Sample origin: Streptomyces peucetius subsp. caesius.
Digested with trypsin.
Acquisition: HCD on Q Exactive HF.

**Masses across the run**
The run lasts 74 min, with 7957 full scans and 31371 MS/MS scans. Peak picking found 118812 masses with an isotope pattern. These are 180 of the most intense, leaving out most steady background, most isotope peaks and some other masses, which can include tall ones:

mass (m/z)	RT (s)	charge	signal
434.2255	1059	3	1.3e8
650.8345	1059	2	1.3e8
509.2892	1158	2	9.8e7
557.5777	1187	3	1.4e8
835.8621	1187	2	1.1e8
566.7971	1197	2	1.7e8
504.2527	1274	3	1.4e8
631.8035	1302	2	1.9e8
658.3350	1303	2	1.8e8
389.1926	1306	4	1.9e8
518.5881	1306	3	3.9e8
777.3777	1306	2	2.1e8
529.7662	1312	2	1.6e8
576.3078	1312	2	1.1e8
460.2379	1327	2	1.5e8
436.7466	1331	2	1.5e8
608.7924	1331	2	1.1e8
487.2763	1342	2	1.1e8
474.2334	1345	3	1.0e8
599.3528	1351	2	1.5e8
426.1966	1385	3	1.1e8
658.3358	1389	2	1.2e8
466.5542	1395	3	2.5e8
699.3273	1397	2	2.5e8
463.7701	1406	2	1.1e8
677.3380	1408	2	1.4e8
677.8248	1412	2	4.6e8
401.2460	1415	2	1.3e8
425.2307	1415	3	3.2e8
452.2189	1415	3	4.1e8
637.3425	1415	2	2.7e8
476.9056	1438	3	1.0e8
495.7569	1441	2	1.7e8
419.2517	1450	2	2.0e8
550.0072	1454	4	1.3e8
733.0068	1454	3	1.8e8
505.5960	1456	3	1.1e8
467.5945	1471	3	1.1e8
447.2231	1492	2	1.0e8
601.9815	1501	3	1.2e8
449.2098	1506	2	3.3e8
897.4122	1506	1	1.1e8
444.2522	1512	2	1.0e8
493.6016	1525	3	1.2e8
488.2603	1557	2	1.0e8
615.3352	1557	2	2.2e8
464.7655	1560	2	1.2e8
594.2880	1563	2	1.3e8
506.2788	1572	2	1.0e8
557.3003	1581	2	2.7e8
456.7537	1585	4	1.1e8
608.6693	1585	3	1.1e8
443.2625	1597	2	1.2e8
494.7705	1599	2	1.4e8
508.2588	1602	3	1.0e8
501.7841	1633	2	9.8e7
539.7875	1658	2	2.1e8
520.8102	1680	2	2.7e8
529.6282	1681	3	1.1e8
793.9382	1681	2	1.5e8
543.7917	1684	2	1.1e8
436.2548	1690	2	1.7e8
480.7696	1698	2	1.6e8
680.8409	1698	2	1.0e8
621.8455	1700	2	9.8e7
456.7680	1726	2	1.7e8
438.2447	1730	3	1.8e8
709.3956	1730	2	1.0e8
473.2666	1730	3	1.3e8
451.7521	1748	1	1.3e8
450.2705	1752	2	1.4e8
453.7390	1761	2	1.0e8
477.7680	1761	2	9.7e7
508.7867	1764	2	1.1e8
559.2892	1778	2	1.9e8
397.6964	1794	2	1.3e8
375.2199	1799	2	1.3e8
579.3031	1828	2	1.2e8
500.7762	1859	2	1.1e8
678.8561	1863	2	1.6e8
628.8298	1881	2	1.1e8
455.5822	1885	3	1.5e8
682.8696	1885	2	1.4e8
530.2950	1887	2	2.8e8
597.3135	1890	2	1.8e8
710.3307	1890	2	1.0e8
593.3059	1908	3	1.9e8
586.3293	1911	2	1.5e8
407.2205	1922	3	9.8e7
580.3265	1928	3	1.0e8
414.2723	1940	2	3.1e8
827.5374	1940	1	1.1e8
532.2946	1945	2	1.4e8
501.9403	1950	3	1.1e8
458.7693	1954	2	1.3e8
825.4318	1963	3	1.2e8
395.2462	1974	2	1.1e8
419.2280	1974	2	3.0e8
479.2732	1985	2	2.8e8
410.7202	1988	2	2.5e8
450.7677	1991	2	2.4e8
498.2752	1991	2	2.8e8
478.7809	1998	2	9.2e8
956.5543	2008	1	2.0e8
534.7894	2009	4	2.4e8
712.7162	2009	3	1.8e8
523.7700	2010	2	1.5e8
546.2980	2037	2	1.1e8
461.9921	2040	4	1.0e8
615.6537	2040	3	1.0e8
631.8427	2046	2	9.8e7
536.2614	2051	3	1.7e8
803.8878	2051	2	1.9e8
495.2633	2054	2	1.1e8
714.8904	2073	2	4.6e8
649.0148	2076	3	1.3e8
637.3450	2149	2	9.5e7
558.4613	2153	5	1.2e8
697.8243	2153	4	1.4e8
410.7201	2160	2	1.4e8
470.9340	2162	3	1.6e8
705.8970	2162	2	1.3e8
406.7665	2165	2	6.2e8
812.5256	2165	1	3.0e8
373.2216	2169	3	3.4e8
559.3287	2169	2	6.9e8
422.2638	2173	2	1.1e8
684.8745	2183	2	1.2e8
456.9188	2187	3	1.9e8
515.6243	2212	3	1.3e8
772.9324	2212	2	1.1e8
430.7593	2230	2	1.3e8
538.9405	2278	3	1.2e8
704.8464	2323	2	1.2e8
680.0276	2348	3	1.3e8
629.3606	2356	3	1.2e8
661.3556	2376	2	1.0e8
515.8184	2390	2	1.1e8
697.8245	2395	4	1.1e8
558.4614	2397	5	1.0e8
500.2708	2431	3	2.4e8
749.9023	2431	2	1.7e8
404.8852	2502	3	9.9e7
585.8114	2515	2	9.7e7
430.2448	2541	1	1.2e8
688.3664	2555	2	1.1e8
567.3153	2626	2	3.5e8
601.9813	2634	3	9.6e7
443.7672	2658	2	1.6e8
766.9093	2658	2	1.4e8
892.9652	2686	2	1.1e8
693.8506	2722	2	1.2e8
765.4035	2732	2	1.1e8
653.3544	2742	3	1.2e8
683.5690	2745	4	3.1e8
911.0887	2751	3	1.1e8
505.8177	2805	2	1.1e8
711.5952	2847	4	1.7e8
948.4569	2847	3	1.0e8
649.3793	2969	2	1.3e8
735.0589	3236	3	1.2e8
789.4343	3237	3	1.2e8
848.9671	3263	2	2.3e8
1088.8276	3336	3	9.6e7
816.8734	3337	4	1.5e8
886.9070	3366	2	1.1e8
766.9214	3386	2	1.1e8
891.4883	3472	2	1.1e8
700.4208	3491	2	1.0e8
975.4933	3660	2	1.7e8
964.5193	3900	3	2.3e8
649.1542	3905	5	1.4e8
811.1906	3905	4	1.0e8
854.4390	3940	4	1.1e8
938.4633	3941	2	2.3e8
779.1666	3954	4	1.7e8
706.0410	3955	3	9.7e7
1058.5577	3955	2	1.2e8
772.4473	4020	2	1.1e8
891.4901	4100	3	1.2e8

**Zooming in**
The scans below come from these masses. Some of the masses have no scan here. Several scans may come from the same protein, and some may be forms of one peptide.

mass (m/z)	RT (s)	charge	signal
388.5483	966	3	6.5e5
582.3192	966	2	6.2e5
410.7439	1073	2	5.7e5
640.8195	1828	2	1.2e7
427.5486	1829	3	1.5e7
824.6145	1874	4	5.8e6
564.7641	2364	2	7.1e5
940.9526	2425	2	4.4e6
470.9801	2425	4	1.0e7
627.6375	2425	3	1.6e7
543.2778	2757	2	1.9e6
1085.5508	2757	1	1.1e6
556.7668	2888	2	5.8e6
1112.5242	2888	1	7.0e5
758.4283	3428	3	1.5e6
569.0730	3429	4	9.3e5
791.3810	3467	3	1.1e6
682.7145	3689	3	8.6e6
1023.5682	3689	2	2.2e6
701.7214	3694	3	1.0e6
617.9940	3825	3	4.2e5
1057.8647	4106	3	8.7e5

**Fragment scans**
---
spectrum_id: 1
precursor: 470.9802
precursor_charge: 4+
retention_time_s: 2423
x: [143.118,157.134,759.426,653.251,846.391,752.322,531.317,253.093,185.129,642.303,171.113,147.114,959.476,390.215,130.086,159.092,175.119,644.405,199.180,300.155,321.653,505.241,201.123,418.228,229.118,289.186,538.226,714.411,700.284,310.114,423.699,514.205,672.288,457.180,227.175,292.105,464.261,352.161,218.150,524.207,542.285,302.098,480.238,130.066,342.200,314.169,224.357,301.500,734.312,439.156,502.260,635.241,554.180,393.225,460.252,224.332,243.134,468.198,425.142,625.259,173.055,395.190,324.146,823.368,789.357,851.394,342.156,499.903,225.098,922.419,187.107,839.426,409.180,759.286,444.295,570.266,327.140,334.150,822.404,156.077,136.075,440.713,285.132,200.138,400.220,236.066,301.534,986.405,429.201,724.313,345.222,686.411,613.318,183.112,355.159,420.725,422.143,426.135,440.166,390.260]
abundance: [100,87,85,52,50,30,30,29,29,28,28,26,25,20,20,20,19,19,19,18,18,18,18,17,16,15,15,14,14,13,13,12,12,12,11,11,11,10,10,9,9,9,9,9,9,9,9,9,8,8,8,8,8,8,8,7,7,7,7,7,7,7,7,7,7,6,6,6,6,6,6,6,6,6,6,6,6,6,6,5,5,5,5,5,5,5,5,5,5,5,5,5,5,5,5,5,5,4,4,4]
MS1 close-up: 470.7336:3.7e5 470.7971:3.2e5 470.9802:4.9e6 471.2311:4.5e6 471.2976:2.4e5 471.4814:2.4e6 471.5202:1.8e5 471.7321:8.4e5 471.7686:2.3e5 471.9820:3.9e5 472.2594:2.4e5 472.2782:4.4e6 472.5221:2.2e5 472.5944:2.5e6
Leading candidate: AVVDHGDEVIGFHDGWK, probability 99%
Fragment assignments:
- 147.114: y1
- 390.215: y3
- 505.241: y4
- 642.303: y5
- 321.653: y5 2+
- 789.357: y6
- 395.190: y6 2+
- 846.391: y7
- 423.699: y7 2+
- 959.476: y8
- 480.238: y8 2+
- 171.113: b2
- 823.368: b8
- 922.419: b9
- 130.086: y1-NH3
- 143.118: a2
- 302.098: GDE internal
- 310.114: DHG internal
- 342.156: GFH internal
- 342.200: EVI internal
- 352.161: VDH internal
- 425.142: DHGD internal
- 439.156: HGDE internal
- 159.092: Imm-W

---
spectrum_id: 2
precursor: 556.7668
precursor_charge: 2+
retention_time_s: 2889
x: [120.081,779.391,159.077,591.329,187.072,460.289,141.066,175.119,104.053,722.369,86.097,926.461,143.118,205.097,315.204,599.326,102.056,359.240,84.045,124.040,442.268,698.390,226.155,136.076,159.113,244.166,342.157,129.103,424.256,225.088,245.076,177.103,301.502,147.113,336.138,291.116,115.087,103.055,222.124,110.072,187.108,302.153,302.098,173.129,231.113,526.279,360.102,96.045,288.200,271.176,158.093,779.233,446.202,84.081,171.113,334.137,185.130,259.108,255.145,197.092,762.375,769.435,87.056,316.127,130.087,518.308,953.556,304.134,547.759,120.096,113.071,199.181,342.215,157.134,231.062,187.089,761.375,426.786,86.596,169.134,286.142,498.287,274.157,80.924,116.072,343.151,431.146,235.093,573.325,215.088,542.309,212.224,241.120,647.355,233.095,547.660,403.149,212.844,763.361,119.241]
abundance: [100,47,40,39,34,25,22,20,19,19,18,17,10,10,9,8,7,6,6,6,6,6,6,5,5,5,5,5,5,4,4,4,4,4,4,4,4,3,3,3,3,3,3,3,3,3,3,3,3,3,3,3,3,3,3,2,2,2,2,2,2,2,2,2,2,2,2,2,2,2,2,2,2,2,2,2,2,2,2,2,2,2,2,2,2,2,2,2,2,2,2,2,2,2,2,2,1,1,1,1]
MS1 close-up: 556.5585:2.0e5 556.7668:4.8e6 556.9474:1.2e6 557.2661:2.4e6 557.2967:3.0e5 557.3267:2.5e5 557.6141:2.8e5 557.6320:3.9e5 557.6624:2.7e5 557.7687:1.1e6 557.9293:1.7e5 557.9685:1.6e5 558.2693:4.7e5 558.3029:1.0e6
Leading candidate: GEFGMMTALR, probability 99%
Fragment assignments:
- 175.119: y1
- 288.200: y2
- 359.240: y3
- 460.289: y4
- 591.329: y5
- 722.369: y6
- 779.391: y7
- 926.461: y8
- 187.072: b2
- 334.137: b3
- 158.093: y1-NH3
- 271.176: y2-NH3
- 342.215: y3-NH3
- 573.325: y5-H2O
- 761.375: y7-H2O
- 316.127: b3-H2O
- 159.077: a2
- 547.759: parent-H2O 2+
- 157.134: AL-CO internal
- 177.103: FG-CO internal
- 185.130: AL internal
- 205.097: FG internal
- 233.095: MT internal
- 304.134: MTA internal
- 336.138: FGM internal
- 84.045: Imm-E-H2O
- 86.097: Imm-L/I
- 102.056: Imm-E
- 104.053: Imm-M
- 120.081: Imm-F

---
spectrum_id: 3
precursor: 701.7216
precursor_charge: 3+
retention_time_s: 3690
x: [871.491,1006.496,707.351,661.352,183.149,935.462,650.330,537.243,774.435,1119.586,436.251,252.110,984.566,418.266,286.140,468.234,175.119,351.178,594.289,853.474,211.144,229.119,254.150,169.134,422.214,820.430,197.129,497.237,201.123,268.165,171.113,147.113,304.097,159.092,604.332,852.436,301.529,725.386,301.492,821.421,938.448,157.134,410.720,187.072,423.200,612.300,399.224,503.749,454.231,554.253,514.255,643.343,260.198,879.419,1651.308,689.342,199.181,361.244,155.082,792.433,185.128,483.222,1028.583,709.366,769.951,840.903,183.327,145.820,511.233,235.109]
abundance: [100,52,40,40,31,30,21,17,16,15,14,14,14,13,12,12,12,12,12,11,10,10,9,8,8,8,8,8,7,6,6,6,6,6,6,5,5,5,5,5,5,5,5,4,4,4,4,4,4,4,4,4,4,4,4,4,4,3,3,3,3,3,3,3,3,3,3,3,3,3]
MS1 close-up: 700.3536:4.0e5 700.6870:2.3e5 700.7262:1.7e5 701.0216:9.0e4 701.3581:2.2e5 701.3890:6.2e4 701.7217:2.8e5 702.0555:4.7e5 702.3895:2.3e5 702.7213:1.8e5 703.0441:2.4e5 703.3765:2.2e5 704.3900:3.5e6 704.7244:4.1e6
Leading candidate: (+57.02)-GHVADLGLDAIIPIGGEGTLK, probability 60%; else GH(+57.02)VADLGLDAIIPIGGEGTLK, probability 15%
These differ only in where the modification sits.
Fragment assignments (top candidate):
- 147.113: y1
- 260.198: y2
- 361.244: y3
- 418.266: y4
- 604.332: y6
- 661.352: y7
- 774.435: y8
- 871.491: y9
- 436.251: y9 2+
- 984.566: y10
- 252.110: b2
- 351.178: b3
- 422.214: b4
- 537.243: b5
- 650.330: b6
- 707.351: b7
- 820.430: b8
- 410.720: b8 2+
- 935.462: b9
- 468.234: b9 2+
- 1006.496: b10
- 503.749: b10 2+
- 1119.586: b11
- 201.123: y4-NH3 2+
- 643.343: y7-H2O
- 853.474: y9-H2O
- 689.342: b7-H2O
- 792.433: a8
- 157.134: AI-CO internal
- 171.113: VA internal
- 183.149: IP-CO internal
- 185.128: AI internal
- 187.072: AD internal
- 211.144: IP internal
- 229.119: DL internal
- 268.165: PIG internal
- 286.140: VAD internal
- 399.224: VADL internal
- 423.200: HVAD internal
- 454.231: PIGGE internal

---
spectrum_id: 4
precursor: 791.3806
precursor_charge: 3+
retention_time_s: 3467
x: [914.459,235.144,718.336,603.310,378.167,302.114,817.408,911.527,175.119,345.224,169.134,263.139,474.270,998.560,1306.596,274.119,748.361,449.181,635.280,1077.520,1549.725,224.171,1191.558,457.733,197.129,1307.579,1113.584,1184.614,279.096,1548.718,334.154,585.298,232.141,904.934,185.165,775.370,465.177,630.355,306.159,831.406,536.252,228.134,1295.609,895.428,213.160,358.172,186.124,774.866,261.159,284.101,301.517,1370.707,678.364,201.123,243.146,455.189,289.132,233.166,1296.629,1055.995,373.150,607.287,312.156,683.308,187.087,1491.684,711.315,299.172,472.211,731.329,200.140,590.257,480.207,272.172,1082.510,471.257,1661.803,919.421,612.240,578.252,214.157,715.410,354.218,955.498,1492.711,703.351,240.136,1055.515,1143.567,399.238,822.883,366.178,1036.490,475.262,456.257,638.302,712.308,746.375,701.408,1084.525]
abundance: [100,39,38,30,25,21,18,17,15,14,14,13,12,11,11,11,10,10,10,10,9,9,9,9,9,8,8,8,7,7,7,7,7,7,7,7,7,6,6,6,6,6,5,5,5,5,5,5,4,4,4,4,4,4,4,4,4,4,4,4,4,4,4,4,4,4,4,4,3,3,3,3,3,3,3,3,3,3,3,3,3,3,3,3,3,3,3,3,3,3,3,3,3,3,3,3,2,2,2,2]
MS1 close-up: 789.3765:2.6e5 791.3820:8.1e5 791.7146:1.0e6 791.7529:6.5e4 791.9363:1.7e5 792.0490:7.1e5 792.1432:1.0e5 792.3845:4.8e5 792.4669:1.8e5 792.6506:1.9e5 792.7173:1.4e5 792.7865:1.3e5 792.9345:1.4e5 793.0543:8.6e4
Leading candidate: VYDWFLGGKDNYPVDEELGR, probability 99%
Fragment assignments:
- 175.119: y1
- 232.141: y2
- 345.224: y3
- 474.270: y4
- 603.310: y5
- 718.336: y6
- 817.408: y7
- 914.459: y8
- 457.733: y8 2+
- 1077.520: y9
- 1191.558: y10
- 1306.596: y11
- 1491.684: y13
- 1548.718: y14
- 774.866: y14 2+
- 1661.803: y15
- 831.406: y15 2+
- 904.934: y16 2+
- 1055.515: y18 2+
- 263.139: b2
- 378.167: b3
- 711.315: b5
- 1295.609: b11
- 456.257: y4-H2O
- 585.298: y5-H2O
- 822.883: y15-NH3 2+
- 235.144: a2
- 169.134: PV-CO internal
- 186.124: GK internal
- 197.129: PV internal
- 228.134: LGG internal
- 233.166: FL-CO internal
- 243.146: GGK internal
- 261.159: FL internal
- 274.119: DW-CO internal
- 279.096: YD internal
- 302.114: DW internal
- 306.159: WF-CO internal
- 312.156: PVD internal
- 334.154: WF internal
- 358.172: KDN internal
- 449.181: DWF internal
- 465.177: YDW internal
- 775.370: y14 2+ isotope
- 1549.725: y14 isotope

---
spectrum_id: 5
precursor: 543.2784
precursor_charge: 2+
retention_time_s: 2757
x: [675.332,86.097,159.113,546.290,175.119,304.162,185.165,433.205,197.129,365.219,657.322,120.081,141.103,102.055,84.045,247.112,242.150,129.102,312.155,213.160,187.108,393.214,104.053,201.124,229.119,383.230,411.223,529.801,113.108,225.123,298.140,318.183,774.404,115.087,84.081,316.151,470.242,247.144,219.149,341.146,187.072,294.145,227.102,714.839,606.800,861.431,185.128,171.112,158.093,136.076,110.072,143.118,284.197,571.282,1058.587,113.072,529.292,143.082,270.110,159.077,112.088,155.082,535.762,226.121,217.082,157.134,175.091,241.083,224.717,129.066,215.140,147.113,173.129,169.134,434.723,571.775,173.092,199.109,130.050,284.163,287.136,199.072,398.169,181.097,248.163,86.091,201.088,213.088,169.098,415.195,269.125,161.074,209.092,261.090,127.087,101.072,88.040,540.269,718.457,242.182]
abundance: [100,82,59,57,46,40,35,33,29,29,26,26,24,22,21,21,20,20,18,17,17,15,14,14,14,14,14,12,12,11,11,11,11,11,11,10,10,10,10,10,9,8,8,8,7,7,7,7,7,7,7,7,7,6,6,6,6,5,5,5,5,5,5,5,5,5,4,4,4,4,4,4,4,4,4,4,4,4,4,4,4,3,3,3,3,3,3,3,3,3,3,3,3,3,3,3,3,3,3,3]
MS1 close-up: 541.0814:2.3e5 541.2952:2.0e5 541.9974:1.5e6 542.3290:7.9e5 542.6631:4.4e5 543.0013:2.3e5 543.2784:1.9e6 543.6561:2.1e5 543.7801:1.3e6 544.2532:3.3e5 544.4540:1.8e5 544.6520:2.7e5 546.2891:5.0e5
Leading candidate: (-17.03)-QLSVELEER, probability 99%
Fragment assignments:
- 175.119: y1
- 304.162: y2
- 433.205: y3
- 546.290: y4
- 675.332: y5
- 774.404: y6
- 861.431: y7
- 225.123: b2
- 312.155: b3
- 411.223: b4
- 540.269: b5
- 158.093: y1-NH3
- 287.136: y2-NH3
- 415.195: y3-H2O
- 657.322: y5-H2O
- 294.145: b3-H2O
- 393.214: b4-H2O
- 84.045: a1
- 197.129: a2
- 284.163: a3
- 383.230: a4
- 159.113: SV-CO internal
- 169.098: SV-H2O internal
- 173.129: LS-CO internal
- 187.108: SV internal
- 201.124: LS internal
- 229.119: VE internal
- 298.140: SVE-H2O internal
- 316.151: SVE internal
- 86.097: Imm-L/I
- 101.072: Imm-Q
- 102.055: Imm-E
- 112.088: Imm-R-NH3

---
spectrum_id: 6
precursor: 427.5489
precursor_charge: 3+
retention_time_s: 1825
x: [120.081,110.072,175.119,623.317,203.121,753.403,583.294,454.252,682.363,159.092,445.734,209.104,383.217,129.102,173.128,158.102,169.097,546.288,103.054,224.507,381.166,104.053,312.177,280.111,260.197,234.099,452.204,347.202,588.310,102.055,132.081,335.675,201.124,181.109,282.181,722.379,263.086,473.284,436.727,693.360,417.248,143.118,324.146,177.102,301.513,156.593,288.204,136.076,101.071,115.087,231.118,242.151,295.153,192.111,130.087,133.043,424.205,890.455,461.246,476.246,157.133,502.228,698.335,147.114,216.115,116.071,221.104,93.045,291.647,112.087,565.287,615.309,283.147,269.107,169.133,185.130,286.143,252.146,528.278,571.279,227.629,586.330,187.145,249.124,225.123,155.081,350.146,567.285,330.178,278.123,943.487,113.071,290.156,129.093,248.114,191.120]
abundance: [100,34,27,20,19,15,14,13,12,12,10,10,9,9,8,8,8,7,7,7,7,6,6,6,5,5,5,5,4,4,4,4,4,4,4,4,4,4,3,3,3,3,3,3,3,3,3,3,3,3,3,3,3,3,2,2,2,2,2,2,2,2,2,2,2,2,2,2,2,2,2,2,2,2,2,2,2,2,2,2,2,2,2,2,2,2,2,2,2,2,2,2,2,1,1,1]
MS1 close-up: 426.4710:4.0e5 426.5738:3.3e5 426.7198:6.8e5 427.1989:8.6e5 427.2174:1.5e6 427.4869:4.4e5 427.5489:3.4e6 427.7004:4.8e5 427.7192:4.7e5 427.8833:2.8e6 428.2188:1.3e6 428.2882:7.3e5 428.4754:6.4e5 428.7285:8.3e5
Leading candidate: FGWHAVEAAHR, probability 99%
Fragment assignments:
- 175.119: y1
- 312.177: y2
- 156.593: y2 2+
- 383.217: y3
- 192.111: y3 2+
- 454.252: y4
- 227.629: y4 2+
- 583.294: y5
- 682.363: y6
- 753.403: y7
- 890.455: y8
- 445.734: y8 2+
- 567.285: y10 2+
- 698.335: b6
- 295.153: y2-NH3
- 565.287: y5-H2O
- 283.147: y5-H2O 2+
- 436.727: y8-H2O 2+
- 177.102: a2
- 181.109: HA-CO internal
- 209.104: HA internal
- 324.146: WH internal
- 381.166: GWH internal
- 452.204: GWHA internal
- 102.055: Imm-E
- 110.072: Imm-H
- 112.087: Imm-R-NH3
- 120.081: Imm-F
- 159.092: Imm-W

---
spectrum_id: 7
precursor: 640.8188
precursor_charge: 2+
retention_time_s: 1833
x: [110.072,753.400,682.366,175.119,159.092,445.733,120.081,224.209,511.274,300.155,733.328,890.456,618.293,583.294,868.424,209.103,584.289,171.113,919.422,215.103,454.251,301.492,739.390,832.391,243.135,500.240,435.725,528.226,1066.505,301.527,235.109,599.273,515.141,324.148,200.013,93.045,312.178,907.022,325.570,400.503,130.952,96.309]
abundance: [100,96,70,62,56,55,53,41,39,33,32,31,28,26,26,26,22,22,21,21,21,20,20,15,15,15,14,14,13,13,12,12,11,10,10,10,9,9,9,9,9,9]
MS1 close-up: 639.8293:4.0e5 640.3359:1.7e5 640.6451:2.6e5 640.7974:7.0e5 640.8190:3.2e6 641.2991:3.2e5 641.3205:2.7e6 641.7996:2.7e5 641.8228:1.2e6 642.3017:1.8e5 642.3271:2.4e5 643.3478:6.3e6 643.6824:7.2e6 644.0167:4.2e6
The same neutral mass as scan 6, in a different charge state and at about the same time. Shared peaks include that scan's y1, y2, y4, y5, y6, y7, y8 and y8 2+.
Leading candidate: FGWHAVEAAHR, probability 99%
Fragment assignments:
- 175.119: y1
- 312.178: y2
- 454.251: y4
- 583.294: y5
- 682.366: y6
- 753.400: y7
- 890.456: y8
- 445.733: y8 2+
- 599.273: b5
- 171.113: AV internal
- 209.103: HA internal
- 300.155: AVE internal
- 110.072: Imm-H
- 120.081: Imm-F
- 159.092: Imm-W

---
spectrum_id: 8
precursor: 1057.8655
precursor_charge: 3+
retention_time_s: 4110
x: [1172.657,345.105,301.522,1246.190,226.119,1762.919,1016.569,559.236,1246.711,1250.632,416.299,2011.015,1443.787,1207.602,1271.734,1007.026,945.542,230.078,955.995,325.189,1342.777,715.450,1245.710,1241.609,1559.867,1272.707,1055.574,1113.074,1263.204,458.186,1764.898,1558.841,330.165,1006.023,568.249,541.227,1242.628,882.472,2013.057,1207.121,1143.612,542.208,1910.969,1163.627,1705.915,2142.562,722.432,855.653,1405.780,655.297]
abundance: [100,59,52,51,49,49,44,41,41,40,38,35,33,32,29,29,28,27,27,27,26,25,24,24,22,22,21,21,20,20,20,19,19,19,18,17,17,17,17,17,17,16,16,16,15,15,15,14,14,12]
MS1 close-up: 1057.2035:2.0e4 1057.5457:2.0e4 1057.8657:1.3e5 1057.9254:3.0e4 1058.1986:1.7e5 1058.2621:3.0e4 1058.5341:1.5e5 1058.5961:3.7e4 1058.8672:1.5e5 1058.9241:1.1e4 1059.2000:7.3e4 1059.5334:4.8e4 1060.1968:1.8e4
Leading candidate: TIDNDISSTDVTFGFDTAVGVATEALDRLK, probability 99%
Fragment assignments:
- 416.299: y3
- 715.450: y6
- 945.542: y8
- 1016.569: y9
- 1172.657: y11
- 1271.734: y12
- 1342.777: y13
- 1558.841: y15
- 1705.915: y16
- 1762.919: y17
- 2011.015: y19
- 1006.023: y19 2+
- 1055.574: y20 2+
- 1113.074: y21 2+
- 1207.121: y23 2+
- 1250.632: y24 2+
- 330.165: b3
- 559.236: b5
- 1241.609: y24-H2O 2+
- 541.227: b5-H2O
- 542.208: b5-NH3
- 655.297: b6-NH3
- 230.078: DN internal
- 345.105: DND internal
- 458.186: IDND internal

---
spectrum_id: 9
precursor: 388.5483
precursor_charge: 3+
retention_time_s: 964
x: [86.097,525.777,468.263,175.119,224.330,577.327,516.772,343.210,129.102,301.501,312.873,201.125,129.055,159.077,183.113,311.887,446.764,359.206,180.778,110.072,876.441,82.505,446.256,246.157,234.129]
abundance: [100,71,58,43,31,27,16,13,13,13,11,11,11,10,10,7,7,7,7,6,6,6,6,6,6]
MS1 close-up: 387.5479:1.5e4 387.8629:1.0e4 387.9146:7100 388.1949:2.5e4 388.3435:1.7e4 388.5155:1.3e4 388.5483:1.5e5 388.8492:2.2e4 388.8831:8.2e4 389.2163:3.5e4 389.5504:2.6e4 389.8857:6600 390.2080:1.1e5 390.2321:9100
Leading candidate: IDTTRPHPAR, probability 99%
Fragment assignments:
- 175.119: y1
- 246.157: y2
- 343.210: y3
- 577.327: y5
- 468.263: y8 2+
- 525.777: y9 2+
- 516.772: y9-H2O 2+
- 201.125: a2
- 359.206: TTR internal
- 86.097: Imm-L/I
- 110.072: Imm-H

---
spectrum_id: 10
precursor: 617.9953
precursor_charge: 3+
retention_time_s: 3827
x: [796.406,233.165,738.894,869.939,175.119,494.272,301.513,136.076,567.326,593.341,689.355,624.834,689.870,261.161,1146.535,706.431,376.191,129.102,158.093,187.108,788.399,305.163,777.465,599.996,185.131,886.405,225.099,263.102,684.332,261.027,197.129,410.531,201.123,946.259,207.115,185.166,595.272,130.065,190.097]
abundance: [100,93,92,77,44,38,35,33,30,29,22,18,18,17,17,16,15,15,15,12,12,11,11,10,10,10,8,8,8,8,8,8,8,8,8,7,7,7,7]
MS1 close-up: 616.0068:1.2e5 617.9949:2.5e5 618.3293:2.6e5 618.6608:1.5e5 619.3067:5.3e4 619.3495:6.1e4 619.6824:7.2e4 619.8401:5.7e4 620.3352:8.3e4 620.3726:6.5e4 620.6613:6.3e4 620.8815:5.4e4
Leading candidate: IFDVEDRAEALVATFR, probability 99%
Fragment assignments:
- 175.119: y1
- 494.272: y4
- 593.341: y5
- 706.431: y6
- 777.465: y7
- 567.326: y10 2+
- 624.834: y11 2+
- 689.355: y12 2+
- 738.894: y13 2+
- 796.406: y14 2+
- 869.939: y15 2+
- 261.161: b2
- 376.191: b3
- 1146.535: b10
- 158.093: y1-NH3
- 305.163: y2-NH3
- 233.165: a2
- 185.131: AL internal
- 263.102: FD internal

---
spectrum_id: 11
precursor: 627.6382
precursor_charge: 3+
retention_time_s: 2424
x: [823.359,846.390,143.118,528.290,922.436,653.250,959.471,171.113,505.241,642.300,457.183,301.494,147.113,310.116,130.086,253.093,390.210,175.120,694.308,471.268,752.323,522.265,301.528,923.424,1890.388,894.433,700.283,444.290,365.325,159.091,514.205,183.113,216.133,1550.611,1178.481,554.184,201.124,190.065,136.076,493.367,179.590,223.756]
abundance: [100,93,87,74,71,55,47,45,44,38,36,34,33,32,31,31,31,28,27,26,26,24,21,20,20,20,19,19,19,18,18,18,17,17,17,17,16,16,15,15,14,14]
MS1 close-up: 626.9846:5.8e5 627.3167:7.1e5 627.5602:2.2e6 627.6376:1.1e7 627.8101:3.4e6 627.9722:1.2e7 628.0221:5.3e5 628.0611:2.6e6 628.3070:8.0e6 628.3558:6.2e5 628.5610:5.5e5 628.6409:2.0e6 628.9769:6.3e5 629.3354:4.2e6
The same neutral mass as scan 1, in a different charge state and at about the same time. The peaks in common include that scan's b8, b9, y1, y3, y4, y5, y7 and y8.
Leading candidate: AVVDHGDEVIGFHDGWK, probability 99%
Fragment assignments:
- 147.113: y1
- 390.210: y3
- 505.241: y4
- 642.300: y5
- 846.390: y7
- 959.471: y8
- 171.113: b2
- 522.265: b5
- 694.308: b7
- 823.359: b8
- 922.436: b9
- 130.086: y1-NH3
- 143.118: a2
- 894.433: a9
- 253.093: DH internal
- 310.116: DHG internal
- 457.183: GFHD internal
- 159.091: Imm-W

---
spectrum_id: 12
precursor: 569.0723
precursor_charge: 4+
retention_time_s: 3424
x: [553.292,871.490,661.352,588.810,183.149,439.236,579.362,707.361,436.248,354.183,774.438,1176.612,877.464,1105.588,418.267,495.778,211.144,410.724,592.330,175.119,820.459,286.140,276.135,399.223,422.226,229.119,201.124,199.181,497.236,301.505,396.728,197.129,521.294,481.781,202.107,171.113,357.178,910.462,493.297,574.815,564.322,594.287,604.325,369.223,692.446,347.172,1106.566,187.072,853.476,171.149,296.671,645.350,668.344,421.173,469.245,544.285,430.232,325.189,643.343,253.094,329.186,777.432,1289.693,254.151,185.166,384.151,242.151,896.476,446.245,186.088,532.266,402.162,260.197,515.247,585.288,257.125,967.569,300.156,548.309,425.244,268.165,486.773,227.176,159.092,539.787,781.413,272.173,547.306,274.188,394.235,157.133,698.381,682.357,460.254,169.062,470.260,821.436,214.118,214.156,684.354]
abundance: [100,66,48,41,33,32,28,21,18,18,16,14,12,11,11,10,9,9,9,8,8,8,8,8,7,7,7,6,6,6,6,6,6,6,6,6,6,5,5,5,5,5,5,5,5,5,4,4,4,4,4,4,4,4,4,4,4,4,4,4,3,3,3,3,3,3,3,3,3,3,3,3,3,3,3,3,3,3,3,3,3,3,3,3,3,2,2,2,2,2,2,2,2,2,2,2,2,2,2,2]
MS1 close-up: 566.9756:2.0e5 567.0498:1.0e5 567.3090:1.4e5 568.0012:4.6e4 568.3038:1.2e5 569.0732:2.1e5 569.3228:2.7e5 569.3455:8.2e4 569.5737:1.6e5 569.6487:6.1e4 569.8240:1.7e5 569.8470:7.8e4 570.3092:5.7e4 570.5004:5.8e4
Leading candidate: ARGHVADLGLDAIIPIGGEGTLK, probability 99%
Fragment assignments:
- 260.197: y2
- 418.267: y4
- 547.306: y5
- 604.325: y6
- 661.352: y7
- 774.438: y8
- 871.490: y9
- 436.248: y9 2+
- 422.226: b4
- 521.294: b5
- 592.330: b6
- 296.671: b6 2+
- 707.361: b7
- 354.183: b7 2+
- 410.724: b8 2+
- 877.464: b9
- 439.236: b9 2+
- 495.778: b10 2+
- 553.292: b11 2+
- 1176.612: b12
- 588.810: b12 2+
- 1289.693: b13
- 645.350: b13 2+
- 201.124: y4-NH3 2+
- 643.343: y7-H2O
- 853.476: y9-H2O
- 430.232: b9-H2O 2+
- 486.773: b10-H2O 2+
- 544.285: b11-H2O 2+
- 493.297: a5
- 171.113: VA internal
- 183.149: IP-CO internal
- 187.072: AD internal
- 199.181: II-CO internal
- 211.144: IP internal
- 227.176: II internal
- 229.119: DL internal
- 268.165: PIG internal
- 286.140: VAD internal
- 300.156: ADL internal
- 325.189: PIGG internal
- 357.178: ADLG internal
- 399.223: VADL internal

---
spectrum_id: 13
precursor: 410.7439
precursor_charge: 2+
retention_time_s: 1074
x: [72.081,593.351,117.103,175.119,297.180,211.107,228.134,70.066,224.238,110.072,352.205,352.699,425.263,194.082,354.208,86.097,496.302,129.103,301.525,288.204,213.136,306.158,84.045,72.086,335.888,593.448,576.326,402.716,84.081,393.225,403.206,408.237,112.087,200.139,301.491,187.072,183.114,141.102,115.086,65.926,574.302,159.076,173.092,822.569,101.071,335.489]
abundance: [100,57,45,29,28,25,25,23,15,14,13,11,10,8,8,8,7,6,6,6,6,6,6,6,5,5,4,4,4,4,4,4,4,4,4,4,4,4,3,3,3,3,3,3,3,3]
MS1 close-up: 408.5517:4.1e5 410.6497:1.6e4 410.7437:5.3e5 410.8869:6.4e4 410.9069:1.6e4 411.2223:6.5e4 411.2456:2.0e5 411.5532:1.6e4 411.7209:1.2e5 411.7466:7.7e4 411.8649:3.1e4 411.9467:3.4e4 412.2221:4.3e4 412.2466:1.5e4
Leading candidate: VQPAHLR, probability 99%
Fragment assignments:
- 175.119: y1
- 288.204: y2
- 425.263: y3
- 496.302: y4
- 593.351: y5
- 297.180: y5 2+
- 228.134: b2
- 408.237: y3-NH3
- 576.326: y5-NH3
- 352.699: y6-NH3 2+
- 211.107: b2-NH3
- 200.139: a2
- 306.158: PAH internal
- 70.066: Imm-P
- 72.081: Imm-V
- 84.045: Imm-Q-NH3
- 86.097: Imm-L/I
- 101.071: Imm-Q
- 110.072: Imm-H
- 112.087: Imm-R-NH3

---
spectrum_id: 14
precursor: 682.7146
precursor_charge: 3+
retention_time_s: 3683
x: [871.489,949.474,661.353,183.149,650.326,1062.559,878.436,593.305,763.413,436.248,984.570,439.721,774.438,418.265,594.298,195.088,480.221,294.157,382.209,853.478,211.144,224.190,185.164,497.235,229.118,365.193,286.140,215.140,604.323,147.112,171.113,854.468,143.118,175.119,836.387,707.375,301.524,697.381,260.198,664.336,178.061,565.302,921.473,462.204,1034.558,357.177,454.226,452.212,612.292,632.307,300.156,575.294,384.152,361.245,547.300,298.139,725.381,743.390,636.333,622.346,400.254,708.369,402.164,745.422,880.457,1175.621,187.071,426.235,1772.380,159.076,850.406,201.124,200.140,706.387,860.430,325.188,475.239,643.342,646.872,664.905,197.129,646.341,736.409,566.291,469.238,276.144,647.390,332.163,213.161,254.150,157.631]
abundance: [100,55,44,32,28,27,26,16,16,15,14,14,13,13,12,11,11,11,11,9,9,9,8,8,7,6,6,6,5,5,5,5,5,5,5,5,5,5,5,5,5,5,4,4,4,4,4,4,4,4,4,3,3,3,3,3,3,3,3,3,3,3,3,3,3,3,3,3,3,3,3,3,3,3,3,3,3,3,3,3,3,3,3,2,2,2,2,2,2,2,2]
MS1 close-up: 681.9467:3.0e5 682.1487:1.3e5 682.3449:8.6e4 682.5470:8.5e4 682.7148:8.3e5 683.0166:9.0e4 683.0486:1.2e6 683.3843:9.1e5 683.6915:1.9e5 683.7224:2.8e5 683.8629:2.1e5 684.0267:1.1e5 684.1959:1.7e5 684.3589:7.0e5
Against scan 12, the neutral mass is about 227.14 Da lighter. The peaks in common include that scan's y2, y4, y6, y7, y8, y9 and y9 2+. Moved by the same mass: scan 12's b4 to 195.088 (b2 here), b5 to 294.157 (b3 here), b6 to 365.193 (b4 here), b7 to 480.221 (b5 here), b9 to 650.326 (b7 here).
Leading candidate: GHVADLGLDAIIPIGGEGTLK, probability 99%
Fragment assignments:
- 147.112: y1
- 260.198: y2
- 361.245: y3
- 418.265: y4
- 604.323: y6
- 661.353: y7
- 774.438: y8
- 871.489: y9
- 436.248: y9 2+
- 984.570: y10
- 195.088: b2
- 294.157: b3
- 365.193: b4
- 480.221: b5
- 593.305: b6
- 650.326: b7
- 763.413: b8
- 382.209: b8 2+
- 878.436: b9
- 439.721: b9 2+
- 949.474: b10
- 475.239: b10 2+
- 1062.559: b11
- 400.254: y4-H2O
- 201.124: y4-NH3 2+
- 643.342: y7-H2O
- 853.478: y9-H2O
- 854.468: y9-NH3
- 276.144: b3-H2O
- 462.204: b5-H2O
- 575.294: b6-H2O
- 860.430: b9-H2O
- 1034.558: a11
- 143.118: VA-CO internal
- 159.076: GT internal
- 171.113: VA internal
- 183.149: IP-CO internal
- 187.071: AD internal
- 197.129: TL-H2O internal
- 211.144: IP internal
- 215.140: TL internal
- 229.118: DL internal
- 286.140: VAD internal
- 300.156: ADL internal
- 325.188: PIGG internal
- 357.177: ADLG internal

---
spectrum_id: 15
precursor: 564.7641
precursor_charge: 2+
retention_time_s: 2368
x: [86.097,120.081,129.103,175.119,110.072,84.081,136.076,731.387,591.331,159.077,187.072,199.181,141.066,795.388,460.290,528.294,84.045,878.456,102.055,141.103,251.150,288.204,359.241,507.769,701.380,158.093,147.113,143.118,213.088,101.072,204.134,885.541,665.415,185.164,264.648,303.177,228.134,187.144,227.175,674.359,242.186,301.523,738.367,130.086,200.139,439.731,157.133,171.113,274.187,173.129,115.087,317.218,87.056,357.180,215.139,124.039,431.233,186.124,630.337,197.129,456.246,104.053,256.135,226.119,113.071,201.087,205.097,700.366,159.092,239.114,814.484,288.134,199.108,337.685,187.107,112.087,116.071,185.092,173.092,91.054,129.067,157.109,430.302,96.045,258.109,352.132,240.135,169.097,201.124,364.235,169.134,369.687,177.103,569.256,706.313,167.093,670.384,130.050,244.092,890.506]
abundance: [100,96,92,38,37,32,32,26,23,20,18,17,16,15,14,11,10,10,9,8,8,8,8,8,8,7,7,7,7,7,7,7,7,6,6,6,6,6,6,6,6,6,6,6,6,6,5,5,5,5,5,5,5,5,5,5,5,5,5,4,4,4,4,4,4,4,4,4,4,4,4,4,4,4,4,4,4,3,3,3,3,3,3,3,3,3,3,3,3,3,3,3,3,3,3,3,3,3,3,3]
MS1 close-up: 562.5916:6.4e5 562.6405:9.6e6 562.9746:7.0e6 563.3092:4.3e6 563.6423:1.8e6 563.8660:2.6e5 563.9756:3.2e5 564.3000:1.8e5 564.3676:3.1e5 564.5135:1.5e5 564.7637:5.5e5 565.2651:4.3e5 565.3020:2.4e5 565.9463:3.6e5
Compared with scan 2, the neutral mass is about 15.99 Da heavier. Recurring here: that scan's b2, y1, y2, y3, y4 and y5. Moved by the same mass: that scan's y6 to 738.367, y7 to 795.388.
Leading candidate: GEFGM(+15.99)MTALR, probability 98%
Fragment assignments:
- 175.119: y1
- 288.204: y2
- 359.241: y3
- 460.290: y4
- 591.331: y5
- 738.367: y6
- 369.687: y6 2+
- 795.388: y7
- 187.072: b2
- 157.109: y1-H2O
- 158.093: y1-NH3
- 337.685: y6-CH4SO 2+
- 731.387: y7-CH4SO
- 878.456: y8-CH4SO
- 159.077: a2
- 352.132: FGM(+15.99) internal
- 84.045: Imm-E-H2O
- 86.097: Imm-L/I
- 102.055: Imm-E
- 104.053: Imm-M
- 112.087: Imm-R-NH3
- 120.081: Imm-F

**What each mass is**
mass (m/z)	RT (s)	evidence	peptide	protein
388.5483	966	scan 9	IDTTRPHPAR	SAM-dependent methyltransferase (A0ABY6IF49)
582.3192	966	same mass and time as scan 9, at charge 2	IDTTRPHPAR	SAM-dependent methyltransferase (A0ABY6IF49)
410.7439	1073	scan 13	VQPAHLR	pfkA
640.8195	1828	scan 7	FGWHAVEAAHR	pfkA
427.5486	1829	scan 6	FGWHAVEAAHR	pfkA
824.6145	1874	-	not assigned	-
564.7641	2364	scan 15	GEFGM(+15.99)MTALR	pfkA
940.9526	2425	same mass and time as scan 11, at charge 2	AVVDHGDEVIGFHDGWK	pfkA
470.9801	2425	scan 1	AVVDHGDEVIGFHDGWK	pfkA
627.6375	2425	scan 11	AVVDHGDEVIGFHDGWK	pfkA
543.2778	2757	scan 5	(-17.03)-QLSVELEER	pfkA
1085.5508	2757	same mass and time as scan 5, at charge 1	(-17.03)-QLSVELEER	pfkA
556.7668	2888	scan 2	GEFGMMTALR	pfkA
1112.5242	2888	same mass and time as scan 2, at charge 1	GEFGMMTALR	pfkA
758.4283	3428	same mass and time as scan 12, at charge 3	ARGHVADLGLDAIIPIGGEGTLK	pfkA
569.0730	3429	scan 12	ARGHVADLGLDAIIPIGGEGTLK	pfkA
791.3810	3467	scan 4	VYDWFLGGKDNYPVDEELGR	SAM-dependent methyltransferase (A0ABY6IF49)
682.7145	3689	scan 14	GHVADLGLDAIIPIGGEGTLK	pfkA
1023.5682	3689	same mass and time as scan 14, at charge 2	GHVADLGLDAIIPIGGEGTLK	pfkA
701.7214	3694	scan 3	(+57.02)-GHVADLGLDAIIPIGGEGTLK (uncertain)	pfkA, if the peptide is right
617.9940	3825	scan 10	IFDVEDRAEALVATFR	-
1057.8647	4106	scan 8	TIDNDISSTDVTFGFDTAVGVATEALDRLK	pfkA

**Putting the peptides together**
- Scans 1, 2, 5, 6, 7, 8, 11, 12, 13, 14 and 15: 8 peptides of ATP-dependent 6-phosphofructokinase (pfkA, A0ABY6I228). These scans cover residues 26-42, 73-79, 85-107, 125-154, 252-260 and 290-310 of its 341 residues. Scan 3 may belong here too.
- Scans 4 and 9: 2 peptides of SAM-dependent methyltransferase (OGH68_32110, A0ABY6IF49). These scans cover residues 11-40 of its 270 residues.